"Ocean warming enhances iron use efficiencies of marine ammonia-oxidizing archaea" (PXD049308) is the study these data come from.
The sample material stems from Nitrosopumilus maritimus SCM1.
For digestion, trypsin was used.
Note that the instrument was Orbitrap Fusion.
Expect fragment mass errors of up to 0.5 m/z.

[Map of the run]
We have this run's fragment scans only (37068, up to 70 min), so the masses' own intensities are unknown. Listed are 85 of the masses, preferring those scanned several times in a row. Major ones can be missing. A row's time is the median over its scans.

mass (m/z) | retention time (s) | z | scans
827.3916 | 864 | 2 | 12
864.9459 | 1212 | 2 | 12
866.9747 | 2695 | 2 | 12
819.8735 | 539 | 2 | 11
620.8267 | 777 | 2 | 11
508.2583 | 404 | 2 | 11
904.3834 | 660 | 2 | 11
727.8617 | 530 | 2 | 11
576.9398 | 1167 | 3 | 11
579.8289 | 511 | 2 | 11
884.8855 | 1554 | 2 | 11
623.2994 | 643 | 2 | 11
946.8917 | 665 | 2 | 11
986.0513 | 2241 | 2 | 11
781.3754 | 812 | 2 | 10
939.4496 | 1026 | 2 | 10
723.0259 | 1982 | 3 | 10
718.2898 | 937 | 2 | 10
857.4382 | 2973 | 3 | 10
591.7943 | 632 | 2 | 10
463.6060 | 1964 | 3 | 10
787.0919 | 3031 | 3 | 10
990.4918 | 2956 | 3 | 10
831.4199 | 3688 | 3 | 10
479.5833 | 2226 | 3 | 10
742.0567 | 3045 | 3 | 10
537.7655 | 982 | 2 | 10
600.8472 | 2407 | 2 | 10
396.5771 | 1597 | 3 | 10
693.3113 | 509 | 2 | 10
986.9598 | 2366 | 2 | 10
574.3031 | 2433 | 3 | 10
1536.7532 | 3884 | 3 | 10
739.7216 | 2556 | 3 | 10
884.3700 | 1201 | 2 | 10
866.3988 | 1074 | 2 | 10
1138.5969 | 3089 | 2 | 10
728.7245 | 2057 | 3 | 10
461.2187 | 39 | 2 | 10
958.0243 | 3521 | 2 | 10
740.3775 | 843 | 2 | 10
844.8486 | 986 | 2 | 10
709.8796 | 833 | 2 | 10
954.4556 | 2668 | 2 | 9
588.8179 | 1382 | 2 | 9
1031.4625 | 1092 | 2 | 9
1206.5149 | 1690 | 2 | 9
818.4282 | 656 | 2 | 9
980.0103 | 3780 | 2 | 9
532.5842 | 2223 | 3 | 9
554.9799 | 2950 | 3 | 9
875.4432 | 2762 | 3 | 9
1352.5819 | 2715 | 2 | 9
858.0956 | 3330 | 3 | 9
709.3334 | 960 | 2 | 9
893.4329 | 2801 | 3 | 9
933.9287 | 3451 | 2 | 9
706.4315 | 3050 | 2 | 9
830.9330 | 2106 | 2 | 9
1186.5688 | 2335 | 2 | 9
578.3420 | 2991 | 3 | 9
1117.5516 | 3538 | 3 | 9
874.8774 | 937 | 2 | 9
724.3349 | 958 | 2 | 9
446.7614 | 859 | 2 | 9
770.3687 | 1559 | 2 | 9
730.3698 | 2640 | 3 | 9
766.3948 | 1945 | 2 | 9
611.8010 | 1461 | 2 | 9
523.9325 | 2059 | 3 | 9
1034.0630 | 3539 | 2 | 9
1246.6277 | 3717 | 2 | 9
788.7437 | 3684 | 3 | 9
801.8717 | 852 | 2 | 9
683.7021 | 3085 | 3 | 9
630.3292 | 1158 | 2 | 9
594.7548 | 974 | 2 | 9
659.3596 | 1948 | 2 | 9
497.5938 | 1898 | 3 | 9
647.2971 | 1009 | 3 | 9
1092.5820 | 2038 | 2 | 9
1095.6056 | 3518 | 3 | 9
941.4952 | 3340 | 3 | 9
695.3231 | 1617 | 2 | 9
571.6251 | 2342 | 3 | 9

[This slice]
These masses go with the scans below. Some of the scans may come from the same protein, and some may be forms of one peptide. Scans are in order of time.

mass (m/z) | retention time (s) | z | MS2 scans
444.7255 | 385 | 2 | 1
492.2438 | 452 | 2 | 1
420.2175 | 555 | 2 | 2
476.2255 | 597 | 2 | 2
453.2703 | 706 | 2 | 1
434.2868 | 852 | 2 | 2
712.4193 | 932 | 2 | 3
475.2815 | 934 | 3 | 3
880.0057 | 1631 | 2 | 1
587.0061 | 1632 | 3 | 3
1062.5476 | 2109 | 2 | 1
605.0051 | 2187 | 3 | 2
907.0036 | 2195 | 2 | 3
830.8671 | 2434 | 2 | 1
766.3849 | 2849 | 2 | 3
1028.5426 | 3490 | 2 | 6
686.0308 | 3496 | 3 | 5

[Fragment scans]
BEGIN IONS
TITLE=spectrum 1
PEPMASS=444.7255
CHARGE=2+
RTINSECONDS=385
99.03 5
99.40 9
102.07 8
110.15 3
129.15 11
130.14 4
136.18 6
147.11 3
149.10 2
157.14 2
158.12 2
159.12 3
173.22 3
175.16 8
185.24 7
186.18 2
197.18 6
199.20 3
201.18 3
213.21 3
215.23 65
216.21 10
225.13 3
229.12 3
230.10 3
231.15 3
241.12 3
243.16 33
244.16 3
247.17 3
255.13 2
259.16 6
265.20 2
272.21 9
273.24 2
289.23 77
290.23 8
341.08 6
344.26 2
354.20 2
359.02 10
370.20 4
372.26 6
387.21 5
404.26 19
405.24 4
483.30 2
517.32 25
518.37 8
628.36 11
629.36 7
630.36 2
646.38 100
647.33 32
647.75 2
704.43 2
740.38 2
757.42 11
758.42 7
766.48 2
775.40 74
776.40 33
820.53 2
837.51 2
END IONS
Call: IEEIDNR
Match confidence: very high
Close rivals: none in contention
Ion assignments:
- 157.14: y1-H2O
- 158.12: y1-NH3
- 175.16: y1
- 215.23: a2
- 225.13: b2-H2O
- 243.16: b2
- 259.16: y4(2+)
- 272.21: y2-NH3
- 289.23: y2
- 344.26: a3
- 354.20: b3-H2O
- 372.26: b3
- 387.21: y3-NH3
- 404.26: y3
- 405.24: y3 isotope
- 517.32: y4
- 518.37: y4 isotope
- 628.36: y5-H2O
- 646.38: y5
- 647.33: y5 isotope
- 757.42: y6-H2O
- 775.40: y6
- 776.40: y6 isotope

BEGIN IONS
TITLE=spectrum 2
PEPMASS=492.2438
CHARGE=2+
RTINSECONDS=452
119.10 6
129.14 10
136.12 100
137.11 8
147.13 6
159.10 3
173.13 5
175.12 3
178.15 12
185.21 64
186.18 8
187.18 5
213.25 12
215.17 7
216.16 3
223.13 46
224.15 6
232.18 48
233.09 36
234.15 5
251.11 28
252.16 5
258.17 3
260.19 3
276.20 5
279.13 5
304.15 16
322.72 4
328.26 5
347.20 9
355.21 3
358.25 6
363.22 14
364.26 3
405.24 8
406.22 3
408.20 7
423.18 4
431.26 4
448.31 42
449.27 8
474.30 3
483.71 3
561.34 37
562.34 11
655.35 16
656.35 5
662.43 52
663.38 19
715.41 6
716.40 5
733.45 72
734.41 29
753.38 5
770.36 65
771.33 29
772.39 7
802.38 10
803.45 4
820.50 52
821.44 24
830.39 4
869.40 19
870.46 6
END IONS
Call: YSATITDGR
Match confidence: very high
Close rivals: none in contention
Ion assignments:
- 175.12: y1
- 215.17: y2-NH3
- 223.13: a2
- 232.18: y2
- 251.11: b2
- 304.15: b3-H2O
- 347.20: y3
- 405.24: b4-H2O
- 406.22: b4-H2O isotope
- 423.18: b4
- 431.26: y4-NH3
- 448.31: y4
- 449.27: y4 isotope
- 561.34: y5
- 562.34: y5 isotope
- 662.43: y6
- 663.38: y6 isotope
- 715.41: y7-H2O
- 733.45: y7
- 802.38: y8-H2O
- 820.50: y8
- 821.44: y8 isotope

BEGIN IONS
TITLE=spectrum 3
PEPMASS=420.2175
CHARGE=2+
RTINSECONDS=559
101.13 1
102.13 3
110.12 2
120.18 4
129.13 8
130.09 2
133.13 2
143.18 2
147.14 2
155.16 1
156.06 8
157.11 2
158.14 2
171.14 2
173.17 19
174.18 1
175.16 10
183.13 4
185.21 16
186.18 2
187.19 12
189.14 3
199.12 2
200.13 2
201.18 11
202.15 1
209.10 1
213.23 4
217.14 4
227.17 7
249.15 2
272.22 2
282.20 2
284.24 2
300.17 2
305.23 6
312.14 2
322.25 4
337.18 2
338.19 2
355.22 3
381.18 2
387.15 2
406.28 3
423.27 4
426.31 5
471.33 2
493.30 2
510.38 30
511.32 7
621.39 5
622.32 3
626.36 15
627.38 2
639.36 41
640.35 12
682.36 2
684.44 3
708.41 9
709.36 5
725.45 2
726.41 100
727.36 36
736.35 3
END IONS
Call: ISESTFR
Match confidence: very high
Close rivals: none in contention
Ion assignments:
- 120.18: imm F
- 158.14: y1-NH3
- 173.17: a2
- 175.16: y1
- 183.13: b2-H2O
- 201.18: b2
- 305.23: y2-NH3
- 322.25: y2
- 406.28: y3-NH3
- 423.27: y3
- 493.30: y4-NH3
- 510.38: y4
- 511.32: y4 isotope
- 621.39: y5-H2O
- 639.36: y5
- 640.35: y5 isotope
- 708.41: y6-H2O
- 726.41: y6
- 727.36: y6 isotope

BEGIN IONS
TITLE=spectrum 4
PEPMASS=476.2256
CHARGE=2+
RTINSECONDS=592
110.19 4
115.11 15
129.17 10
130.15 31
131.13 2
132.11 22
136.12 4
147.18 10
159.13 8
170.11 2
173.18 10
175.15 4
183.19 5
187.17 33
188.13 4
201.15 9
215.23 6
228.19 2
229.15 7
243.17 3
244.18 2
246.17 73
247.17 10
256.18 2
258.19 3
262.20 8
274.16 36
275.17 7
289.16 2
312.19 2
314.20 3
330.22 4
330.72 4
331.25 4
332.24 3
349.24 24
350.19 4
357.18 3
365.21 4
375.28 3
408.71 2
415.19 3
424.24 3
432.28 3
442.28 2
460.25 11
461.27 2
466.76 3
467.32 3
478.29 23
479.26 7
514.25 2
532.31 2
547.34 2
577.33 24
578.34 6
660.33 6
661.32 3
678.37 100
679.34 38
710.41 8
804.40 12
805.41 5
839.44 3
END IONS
Call: SWTVESDK
Match confidence: very high
Close rivals: none in contention
Ion assignments:
- 129.17: y1-H2O
- 130.15: y1-NH3
- 147.18: y1
- 159.13: imm W
- 246.17: a2
- 256.18: b2-H2O
- 262.20: y2
- 274.16: b2
- 289.16: y5(2+)
- 349.24: y3
- 350.19: y3 isotope
- 357.18: b3-H2O
- 375.28: b3
- 460.25: y4-H2O
- 467.32: precursor-H2O(2+)
- 478.29: y4
- 479.26: y4 isotope
- 577.33: y5
- 578.34: y5 isotope
- 660.33: y6-H2O
- 678.37: y6
- 679.34: y6 isotope
- 805.41: b7

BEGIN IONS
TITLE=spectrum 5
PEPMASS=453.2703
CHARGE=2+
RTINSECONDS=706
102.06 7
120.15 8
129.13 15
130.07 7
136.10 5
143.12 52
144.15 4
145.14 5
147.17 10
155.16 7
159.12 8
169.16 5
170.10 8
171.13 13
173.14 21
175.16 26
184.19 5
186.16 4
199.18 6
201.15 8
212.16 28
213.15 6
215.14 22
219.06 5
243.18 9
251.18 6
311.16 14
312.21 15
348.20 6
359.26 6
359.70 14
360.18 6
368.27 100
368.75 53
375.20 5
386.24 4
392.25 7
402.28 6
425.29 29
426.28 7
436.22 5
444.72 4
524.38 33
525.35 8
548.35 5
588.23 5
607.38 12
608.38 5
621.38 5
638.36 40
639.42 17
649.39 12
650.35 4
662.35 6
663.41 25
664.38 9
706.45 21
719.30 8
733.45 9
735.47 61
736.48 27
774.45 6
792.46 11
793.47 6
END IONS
Call: GIPNVIHR
Match confidence: very high
Close rivals: none in contention
Ion assignments:
- 143.12: a2
- 171.13: b2
- 175.16: y1
- 312.21: y2
- 368.27: y6(2+)
- 425.29: y3
- 426.28: y3 isotope
- 524.38: y4
- 525.35: y4 isotope
- 621.38: y5-NH3
- 638.36: y5
- 639.42: y5 isotope
- 735.47: y6
- 736.48: y6 isotope

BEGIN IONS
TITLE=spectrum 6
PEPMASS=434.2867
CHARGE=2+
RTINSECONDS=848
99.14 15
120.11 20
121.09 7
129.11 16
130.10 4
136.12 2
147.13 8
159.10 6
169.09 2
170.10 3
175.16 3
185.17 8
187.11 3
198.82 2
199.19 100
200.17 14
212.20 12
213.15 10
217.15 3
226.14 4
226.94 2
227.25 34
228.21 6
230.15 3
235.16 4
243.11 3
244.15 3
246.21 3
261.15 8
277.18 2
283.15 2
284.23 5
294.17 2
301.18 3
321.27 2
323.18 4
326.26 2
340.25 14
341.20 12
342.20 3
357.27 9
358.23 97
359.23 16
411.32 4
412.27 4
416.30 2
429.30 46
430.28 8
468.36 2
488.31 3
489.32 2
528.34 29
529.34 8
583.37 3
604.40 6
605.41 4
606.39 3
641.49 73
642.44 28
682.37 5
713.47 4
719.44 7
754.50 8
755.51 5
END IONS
Call: IIIVAPNK
Match confidence: very high
Close rivals: none in contention
Ion assignments:
- 129.11: y1-H2O
- 147.13: y1
- 199.19: a2
- 227.25: b2
- 244.15: y2-NH3
- 261.15: y2
- 321.27: y6(2+)
- 340.25: b3
- 358.23: y3
- 359.23: y3 isotope
- 412.27: y4-NH3
- 429.30: y4
- 430.28: y4 isotope
- 528.34: y5
- 529.34: y5 isotope
- 641.49: y6
- 642.44: y6 isotope
- 754.50: y7

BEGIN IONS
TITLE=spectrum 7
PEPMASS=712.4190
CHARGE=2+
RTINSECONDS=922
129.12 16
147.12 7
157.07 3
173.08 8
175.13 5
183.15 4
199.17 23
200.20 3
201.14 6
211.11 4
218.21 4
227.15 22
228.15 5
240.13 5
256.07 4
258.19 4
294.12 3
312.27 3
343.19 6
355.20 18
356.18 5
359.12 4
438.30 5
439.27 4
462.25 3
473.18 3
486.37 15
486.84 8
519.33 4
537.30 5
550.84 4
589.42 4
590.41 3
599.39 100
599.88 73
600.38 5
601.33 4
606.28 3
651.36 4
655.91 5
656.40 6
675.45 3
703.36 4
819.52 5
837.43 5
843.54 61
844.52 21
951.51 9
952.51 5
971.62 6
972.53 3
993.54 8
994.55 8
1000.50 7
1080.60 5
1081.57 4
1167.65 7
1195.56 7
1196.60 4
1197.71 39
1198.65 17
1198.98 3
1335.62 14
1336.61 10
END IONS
Call: IIPEKPNIGSSIR
Match confidence: very high
Close rivals: none in contention
Ion assignments:
- 157.07: y1-H2O
- 175.13: y1
- 199.17: a2
- 227.15: b2
- 462.25: y4
- 486.37: y9(2+)
- 519.33: y5
- 550.84: y10(2+)
- 599.39: y11(2+)
- 655.91: y12(2+)
- 843.54: y8
- 844.52: y8 isotope
- 971.62: y9
- 972.53: y9 isotope
- 1197.71: y11
- 1198.65: y11 isotope

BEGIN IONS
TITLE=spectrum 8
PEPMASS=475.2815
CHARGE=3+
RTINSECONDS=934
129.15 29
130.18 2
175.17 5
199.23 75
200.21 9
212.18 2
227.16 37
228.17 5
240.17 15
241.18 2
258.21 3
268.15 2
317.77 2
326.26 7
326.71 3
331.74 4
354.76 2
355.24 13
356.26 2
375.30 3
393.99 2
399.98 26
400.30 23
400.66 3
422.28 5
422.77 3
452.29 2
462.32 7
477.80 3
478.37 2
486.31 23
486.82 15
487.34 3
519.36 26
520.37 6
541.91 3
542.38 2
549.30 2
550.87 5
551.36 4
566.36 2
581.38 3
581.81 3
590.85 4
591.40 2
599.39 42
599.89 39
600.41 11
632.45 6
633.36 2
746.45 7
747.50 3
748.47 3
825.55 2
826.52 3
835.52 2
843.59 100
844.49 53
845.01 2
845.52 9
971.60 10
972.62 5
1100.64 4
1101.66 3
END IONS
Same neutral mass as scan 7, at another charge and at about the same time. Recurring here: that scan's y1, y4, y5, y8, y9, y9(2+), y10(2+) and y11(2+).
Call: IIPEKPNIGSSIR
Match confidence: very high
Close rivals: none in contention
Ion assignments:
- 175.17: y1
- 199.23: a2
- 227.16: b2
- 375.30: y3
- 399.98: y11(3+)
- 422.28: y8(2+)
- 462.32: y4
- 486.31: y9(2+)
- 519.36: y5
- 520.37: y5 isotope
- 550.87: y10(2+)
- 581.38: b5
- 599.39: y11(2+)
- 632.45: y6
- 633.36: y6 isotope
- 746.45: y7
- 747.50: y7 isotope
- 826.52: y8-NH3
- 843.59: y8
- 844.49: y8 isotope
- 971.60: y9
- 972.62: y9 isotope
- 1100.64: y10
- 1101.66: y10 isotope

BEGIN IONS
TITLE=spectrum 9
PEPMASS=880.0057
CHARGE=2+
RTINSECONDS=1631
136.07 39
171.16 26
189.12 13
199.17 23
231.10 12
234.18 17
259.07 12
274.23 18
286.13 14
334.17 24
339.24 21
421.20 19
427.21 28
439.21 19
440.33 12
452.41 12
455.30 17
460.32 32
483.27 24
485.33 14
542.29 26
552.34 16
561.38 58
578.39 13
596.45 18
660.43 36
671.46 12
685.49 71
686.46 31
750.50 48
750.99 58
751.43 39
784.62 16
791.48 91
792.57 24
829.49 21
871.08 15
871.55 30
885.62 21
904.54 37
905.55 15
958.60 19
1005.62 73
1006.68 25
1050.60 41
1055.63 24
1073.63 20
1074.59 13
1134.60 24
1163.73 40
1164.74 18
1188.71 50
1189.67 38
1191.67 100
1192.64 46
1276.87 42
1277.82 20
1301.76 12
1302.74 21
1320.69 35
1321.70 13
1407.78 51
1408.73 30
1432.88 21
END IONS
Call: TPQGVIIFTTSEPIKK
Match confidence: very high
Close rivals: none in contention
Ion assignments:
- 171.16: a2
- 199.17: b2
- 452.41: y8(2+)
- 455.30: a5
- 483.27: b5
- 485.33: y4
- 578.39: b6-H2O
- 596.45: b6
- 829.49: y15(2+)
- 871.08: precursor-H2O(2+)
- 885.62: y8-H2O
- 1050.60: y9
- 1163.73: y10
- 1164.74: y10 isotope
- 1276.87: y11
- 1277.82: y11 isotope
- 1432.88: y13

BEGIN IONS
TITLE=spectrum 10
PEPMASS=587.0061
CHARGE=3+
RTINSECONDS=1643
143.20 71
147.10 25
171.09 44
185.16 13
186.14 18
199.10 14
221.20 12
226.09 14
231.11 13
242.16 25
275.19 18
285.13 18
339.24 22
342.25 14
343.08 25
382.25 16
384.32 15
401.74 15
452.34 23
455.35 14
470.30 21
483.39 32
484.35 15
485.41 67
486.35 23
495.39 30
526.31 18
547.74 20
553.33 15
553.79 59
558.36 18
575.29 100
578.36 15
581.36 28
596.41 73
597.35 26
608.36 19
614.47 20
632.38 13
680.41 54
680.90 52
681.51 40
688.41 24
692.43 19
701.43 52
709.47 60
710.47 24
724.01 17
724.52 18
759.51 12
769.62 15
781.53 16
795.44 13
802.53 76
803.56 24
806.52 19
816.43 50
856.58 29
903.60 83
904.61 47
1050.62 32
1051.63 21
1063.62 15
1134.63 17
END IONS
The same neutral mass as scan 9, at another charge and at about the same time. Recurring here: that scan's b2, b5, b6, y4, y8(2+) and y9.
Call: TPQGVIIFTTSEPIKK
Match confidence: very high
Close rivals: none in contention
Ion assignments:
- 147.10: y1
- 171.09: a2
- 199.10: b2
- 275.19: y2
- 384.32: b4
- 452.34: y8(2+)
- 455.35: a5
- 470.30: b9-H2O(2+)
- 483.39: b5
- 485.41: y4
- 486.35: y4 isotope
- 553.79: y15(3+)
- 578.36: b6-H2O
- 581.36: precursor-H2O(3+)
- 596.41: b6
- 597.35: b6 isotope
- 614.47: y5
- 688.41: y12(2+)
- 692.43: b7-NH3
- 701.43: y6
- 709.47: b7
- 710.47: b7 isotope
- 802.53: y7
- 803.56: y7 isotope
- 856.58: b8
- 903.60: y8
- 904.61: y8 isotope
- 1050.62: y9
- 1051.63: y9 isotope

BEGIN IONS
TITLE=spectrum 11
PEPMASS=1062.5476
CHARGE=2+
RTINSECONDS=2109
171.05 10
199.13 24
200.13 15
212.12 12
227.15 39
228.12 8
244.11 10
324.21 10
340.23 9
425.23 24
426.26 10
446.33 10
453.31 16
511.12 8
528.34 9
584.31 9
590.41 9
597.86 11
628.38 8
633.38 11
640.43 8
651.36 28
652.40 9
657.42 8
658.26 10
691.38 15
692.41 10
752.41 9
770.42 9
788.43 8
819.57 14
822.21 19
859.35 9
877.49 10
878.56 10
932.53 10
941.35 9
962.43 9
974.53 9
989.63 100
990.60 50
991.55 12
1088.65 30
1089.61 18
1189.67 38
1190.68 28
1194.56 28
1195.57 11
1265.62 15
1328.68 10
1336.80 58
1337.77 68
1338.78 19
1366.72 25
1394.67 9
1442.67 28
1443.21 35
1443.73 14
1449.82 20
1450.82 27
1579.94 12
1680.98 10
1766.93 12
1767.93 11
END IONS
Call: GTAQSTEIFTVGLQTGSGEIK
Match confidence: very high
Close rivals: none in contention
Ion assignments:
- 212.12: b3-H2O
- 340.23: b4-H2O
- 446.33: y4
- 528.34: b6-H2O
- 590.41: y6
- 657.42: b7-H2O
- 658.26: b7-NH3
- 691.38: y7
- 770.42: b8-H2O
- 788.43: b8
- 819.57: y8
- 932.53: y9
- 989.63: y10
- 990.60: y10 isotope
- 1088.65: y11
- 1089.61: y11 isotope
- 1189.67: y12
- 1190.68: y12 isotope
- 1336.80: y13
- 1449.82: y14
- 1766.93: y17
- 1767.93: y17 isotope

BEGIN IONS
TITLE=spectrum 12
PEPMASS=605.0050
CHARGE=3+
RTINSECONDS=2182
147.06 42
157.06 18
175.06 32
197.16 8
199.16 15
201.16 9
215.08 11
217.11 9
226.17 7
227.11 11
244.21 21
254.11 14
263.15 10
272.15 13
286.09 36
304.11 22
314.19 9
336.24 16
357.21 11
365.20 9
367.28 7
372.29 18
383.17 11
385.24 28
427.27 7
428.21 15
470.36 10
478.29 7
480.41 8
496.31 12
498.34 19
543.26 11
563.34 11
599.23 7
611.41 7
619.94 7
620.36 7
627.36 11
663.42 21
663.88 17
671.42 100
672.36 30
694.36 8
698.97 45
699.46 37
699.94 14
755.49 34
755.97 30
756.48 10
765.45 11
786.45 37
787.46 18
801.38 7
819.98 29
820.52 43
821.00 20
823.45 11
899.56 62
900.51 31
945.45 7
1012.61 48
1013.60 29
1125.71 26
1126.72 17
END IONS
Call: SSEIASLLIIDPSDKPK
Match confidence: very high
Close rivals: none in contention
Ion assignments:
- 147.06: y1
- 157.06: b2-H2O
- 175.06: b2
- 226.17: y2-H2O
- 244.21: y2
- 286.09: b3-H2O
- 304.11: b3
- 336.24: y6(2+)
- 372.29: y3
- 470.36: b5-H2O or y4-NH3
- 599.23: precursor-H2O(3+)
- 619.94: y11(2+)
- 663.42: y12(2+)
- 671.42: y6
- 672.36: y6 isotope
- 698.97: y13(2+)
- 755.49: y14(2+)
- 786.45: y7
- 787.46: y7 isotope
- 801.38: b8
- 819.98: y15(2+)
- 899.56: y8
- 900.51: y8 isotope
- 1012.61: y9
- 1013.60: y9 isotope
- 1125.71: y10
- 1126.72: y10 isotope

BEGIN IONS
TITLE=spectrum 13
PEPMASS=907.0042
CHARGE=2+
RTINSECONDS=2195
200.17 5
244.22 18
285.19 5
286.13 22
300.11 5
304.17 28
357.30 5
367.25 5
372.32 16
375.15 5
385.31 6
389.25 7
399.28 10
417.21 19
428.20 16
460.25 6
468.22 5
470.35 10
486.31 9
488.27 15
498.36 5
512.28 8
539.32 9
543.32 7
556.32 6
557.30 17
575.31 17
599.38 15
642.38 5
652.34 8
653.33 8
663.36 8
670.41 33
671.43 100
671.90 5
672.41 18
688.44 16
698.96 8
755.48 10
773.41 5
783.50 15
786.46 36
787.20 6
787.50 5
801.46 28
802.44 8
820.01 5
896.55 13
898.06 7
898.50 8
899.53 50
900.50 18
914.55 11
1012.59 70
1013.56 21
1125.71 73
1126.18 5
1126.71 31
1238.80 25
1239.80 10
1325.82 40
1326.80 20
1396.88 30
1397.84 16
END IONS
The same neutral mass as scan 12, at another charge and at about the same time. Recurring here: scan 12's y7, y8, y9, y10, y12(2+), y13(2+), y14(2+) and y15(2+).
Call: SSEIASLLIIDPSDKPK
Match confidence: very high
Close rivals: none in contention
Ion assignments:
- 244.22: y2
- 286.13: b3-H2O
- 304.17: b3
- 372.32: y3
- 389.25: a4
- 399.28: b4-H2O
- 417.21: b4
- 460.25: a5
- 470.35: y4-NH3 or b5-H2O
- 488.27: b5
- 556.32: y5-H2O
- 557.30: b6-H2O or y5-NH3
- 575.31: b6
- 653.33: y6-H2O
- 663.36: y12(2+)
- 670.41: b7-H2O
- 671.43: y6
- 688.44: b7
- 698.96: y13(2+)
- 755.48: y14(2+)
- 773.41: a8
- 783.50: b8-H2O
- 786.46: y7
- 801.46: b8
- 802.44: b8 isotope
- 820.01: y15(2+)
- 896.55: b9-H2O
- 898.06: precursor-H2O(2+)
- 899.53: y8
- 900.50: y8 isotope
- 914.55: b9
- 1012.59: y9
- 1013.56: y9 isotope
- 1125.71: y10
- 1238.80: y11
- 1325.82: y12
- 1326.80: b13
- 1396.88: y13
- 1397.84: y13 isotope

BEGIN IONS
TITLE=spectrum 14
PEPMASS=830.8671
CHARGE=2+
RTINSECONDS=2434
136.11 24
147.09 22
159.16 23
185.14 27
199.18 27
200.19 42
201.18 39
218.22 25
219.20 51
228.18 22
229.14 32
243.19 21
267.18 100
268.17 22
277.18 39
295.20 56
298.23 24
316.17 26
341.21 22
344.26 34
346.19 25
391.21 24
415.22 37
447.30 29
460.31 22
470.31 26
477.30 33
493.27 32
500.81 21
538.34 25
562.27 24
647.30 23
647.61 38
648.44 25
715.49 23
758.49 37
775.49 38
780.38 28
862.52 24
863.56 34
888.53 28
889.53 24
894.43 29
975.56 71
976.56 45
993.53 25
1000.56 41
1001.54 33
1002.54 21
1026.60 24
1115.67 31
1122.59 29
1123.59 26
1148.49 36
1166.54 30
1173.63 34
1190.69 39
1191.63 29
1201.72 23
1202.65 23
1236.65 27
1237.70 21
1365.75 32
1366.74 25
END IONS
Call: VEDAFTSAEDTFEIS
Match confidence: high
Close rivals: none in contention
Ion assignments:
- 219.20: y2
- 229.14: b2
- 316.17: a3
- 344.26: b3
- 415.22: b4
- 477.30: y4-H2O
- 562.27: b5
- 1148.49: b11-H2O
- 1166.54: b11

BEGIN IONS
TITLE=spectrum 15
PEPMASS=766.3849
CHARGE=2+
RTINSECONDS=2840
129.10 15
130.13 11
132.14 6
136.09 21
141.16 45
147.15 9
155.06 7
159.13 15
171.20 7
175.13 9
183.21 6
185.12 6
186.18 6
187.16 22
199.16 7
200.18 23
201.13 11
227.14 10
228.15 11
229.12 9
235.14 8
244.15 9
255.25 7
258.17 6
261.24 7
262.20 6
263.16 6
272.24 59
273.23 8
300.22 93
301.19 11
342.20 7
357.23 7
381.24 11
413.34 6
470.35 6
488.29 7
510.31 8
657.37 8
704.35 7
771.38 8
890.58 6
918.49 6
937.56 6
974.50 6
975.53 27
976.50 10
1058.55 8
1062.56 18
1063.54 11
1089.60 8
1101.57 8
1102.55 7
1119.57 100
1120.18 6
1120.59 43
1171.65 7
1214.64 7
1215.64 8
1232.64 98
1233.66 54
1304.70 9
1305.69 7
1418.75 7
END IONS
Call: IWLGSGFNFESFK
Match confidence: very high
Close rivals: none in contention
Ion assignments:
- 129.10: y1-H2O
- 147.15: y1
- 159.13: imm W
- 272.24: a2
- 300.22: b2
- 381.24: y3
- 413.34: b3
- 470.35: b4
- 488.29: y8(2+)
- 510.31: y4
- 657.37: y5
- 771.38: y6
- 918.49: y7
- 975.53: y8
- 976.50: y8 isotope
- 1062.56: y9
- 1063.54: y9 isotope
- 1101.57: y10-H2O
- 1119.57: y10
- 1214.64: y11-H2O
- 1215.64: y11-NH3
- 1232.64: y11
- 1233.66: y11 isotope
- 1418.75: y12

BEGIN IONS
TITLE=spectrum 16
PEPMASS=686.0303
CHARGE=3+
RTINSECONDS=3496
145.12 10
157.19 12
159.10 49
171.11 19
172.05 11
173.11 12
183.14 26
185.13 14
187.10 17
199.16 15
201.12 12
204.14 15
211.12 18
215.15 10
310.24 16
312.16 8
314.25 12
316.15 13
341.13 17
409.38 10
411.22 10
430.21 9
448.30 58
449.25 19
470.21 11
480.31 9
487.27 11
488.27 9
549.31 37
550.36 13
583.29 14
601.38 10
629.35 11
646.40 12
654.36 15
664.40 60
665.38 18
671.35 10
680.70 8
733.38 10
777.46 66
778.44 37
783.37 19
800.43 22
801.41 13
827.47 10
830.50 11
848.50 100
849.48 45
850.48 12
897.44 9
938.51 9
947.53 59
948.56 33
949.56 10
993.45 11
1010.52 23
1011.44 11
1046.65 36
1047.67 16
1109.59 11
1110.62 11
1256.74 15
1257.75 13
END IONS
Call: GNWELAEPIVVALDTPFGK
Match confidence: very high
Close rivals: none in contention
Ion assignments:
- 159.10: imm W
- 187.10: y2-NH3
- 204.14: y2
- 341.13: b3-NH3
- 448.30: y4
- 449.25: y4 isotope
- 470.21: b4-NH3
- 487.27: b4
- 549.31: y5
- 550.36: y5 isotope
- 583.29: b5-NH3
- 646.40: y6-H2O
- 654.36: b6-NH3
- 664.40: y6
- 665.38: y6 isotope
- 671.35: b6
- 777.46: y7
- 778.44: y7 isotope
- 783.37: b7-NH3
- 800.43: b7
- 801.41: b7 isotope
- 830.50: y8-H2O
- 848.50: y8
- 849.48: y8 isotope
- 897.44: b8
- 947.53: y9
- 948.56: y9 isotope
- 1010.52: b9
- 1011.44: b9 isotope
- 1046.65: y10
- 1047.67: y10 isotope
- 1109.59: b10
- 1256.74: y12
- 1257.75: y12 isotope

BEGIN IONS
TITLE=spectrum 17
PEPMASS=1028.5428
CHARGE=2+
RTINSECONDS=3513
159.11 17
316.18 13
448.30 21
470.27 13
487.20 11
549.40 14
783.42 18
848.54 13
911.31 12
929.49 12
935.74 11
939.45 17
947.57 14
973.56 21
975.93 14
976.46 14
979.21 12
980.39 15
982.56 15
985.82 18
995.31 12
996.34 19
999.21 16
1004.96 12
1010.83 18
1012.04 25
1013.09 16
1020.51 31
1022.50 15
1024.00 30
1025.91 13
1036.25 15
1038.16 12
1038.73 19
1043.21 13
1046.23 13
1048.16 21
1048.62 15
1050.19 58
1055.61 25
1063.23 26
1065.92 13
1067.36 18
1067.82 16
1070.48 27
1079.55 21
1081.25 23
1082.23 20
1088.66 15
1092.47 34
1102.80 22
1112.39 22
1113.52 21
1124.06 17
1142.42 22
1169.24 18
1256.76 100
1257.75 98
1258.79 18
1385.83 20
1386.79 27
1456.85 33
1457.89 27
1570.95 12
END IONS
The same neutral mass as scan 16, at another charge and at about the same time. The peaks in common include that scan's b4, y4, y5, y8, y9 and y12.
Call: GNWELAEPIVVALDTPFGK
Match confidence: very high
Close rivals: none in contention
Ion assignments:
- 159.11: imm W
- 448.30: y4
- 470.27: b4-NH3
- 487.20: b4
- 549.40: y5
- 783.42: b7-NH3
- 848.54: y8
- 929.49: y9-H2O
- 947.57: y9
- 1020.51: precursor-NH3(2+)
- 1092.47: b10-NH3
- 1256.76: y12
- 1257.75: y12 isotope
- 1385.83: y13
- 1456.85: y14
- 1457.89: y14 isotope

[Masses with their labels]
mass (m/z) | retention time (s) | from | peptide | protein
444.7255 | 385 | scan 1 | IEEIDNR | Biofilm-associated protein (A9A3N3)
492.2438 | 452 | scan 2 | YSATITDGR | Biofilm-associated protein (A9A3N3)
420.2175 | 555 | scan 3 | ISESTFR | Biofilm-associated protein (A9A3N3)
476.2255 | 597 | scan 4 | SWTVESDK | Biofilm-associated protein (A9A3N3)
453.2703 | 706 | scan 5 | GIPNVIHR | Biofilm-associated protein (A9A3N3)
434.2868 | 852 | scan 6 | IIIVAPNK | Biofilm-associated protein (A9A3N3)
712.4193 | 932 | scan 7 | IIPEKPNIGSSIR | Biofilm-associated protein (A9A3N3)
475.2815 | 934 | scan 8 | IIPEKPNIGSSIR | Biofilm-associated protein (A9A3N3)
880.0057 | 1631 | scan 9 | TPQGVIIFTTSEPIKK | Biofilm-associated protein (A9A3N3)
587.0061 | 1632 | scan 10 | TPQGVIIFTTSEPIKK | Biofilm-associated protein (A9A3N3)
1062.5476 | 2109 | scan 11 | GTAQSTEIFTVGLQTGSGEIK | Biofilm-associated protein (A9A3N3)
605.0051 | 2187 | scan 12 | SSEIASLLIIDPSDKPK | Biofilm-associated protein (A9A3N3)
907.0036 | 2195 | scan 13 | SSEIASLLIIDPSDKPK | Biofilm-associated protein (A9A3N3)
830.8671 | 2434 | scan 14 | VEDAFTSAEDTFEIS | Biofilm-associated protein (A9A3N3)
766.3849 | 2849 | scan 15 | IWLGSGFNFESFK | Biofilm-associated protein (A9A3N3)
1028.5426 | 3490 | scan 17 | GNWELAEPIVVALDTPFGK | Biofilm-associated protein (A9A3N3)
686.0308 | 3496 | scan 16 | GNWELAEPIVVALDTPFGK | Biofilm-associated protein (A9A3N3)

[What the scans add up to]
- Scans 1, 2, 3, 4, 5, 6, 7, 8, 9, 10, 11, 12, 13, 14, 15, 16 and 17: 13 peptides of Biofilm-associated protein (Nmar_1399, A9A3N3). These scans cover residues 67-79, 89-104, 175-187, 252-258, 270-277, 316-343, 349-364, 473-489, 524-544, 595-601 and 708-722 of its 722 residues.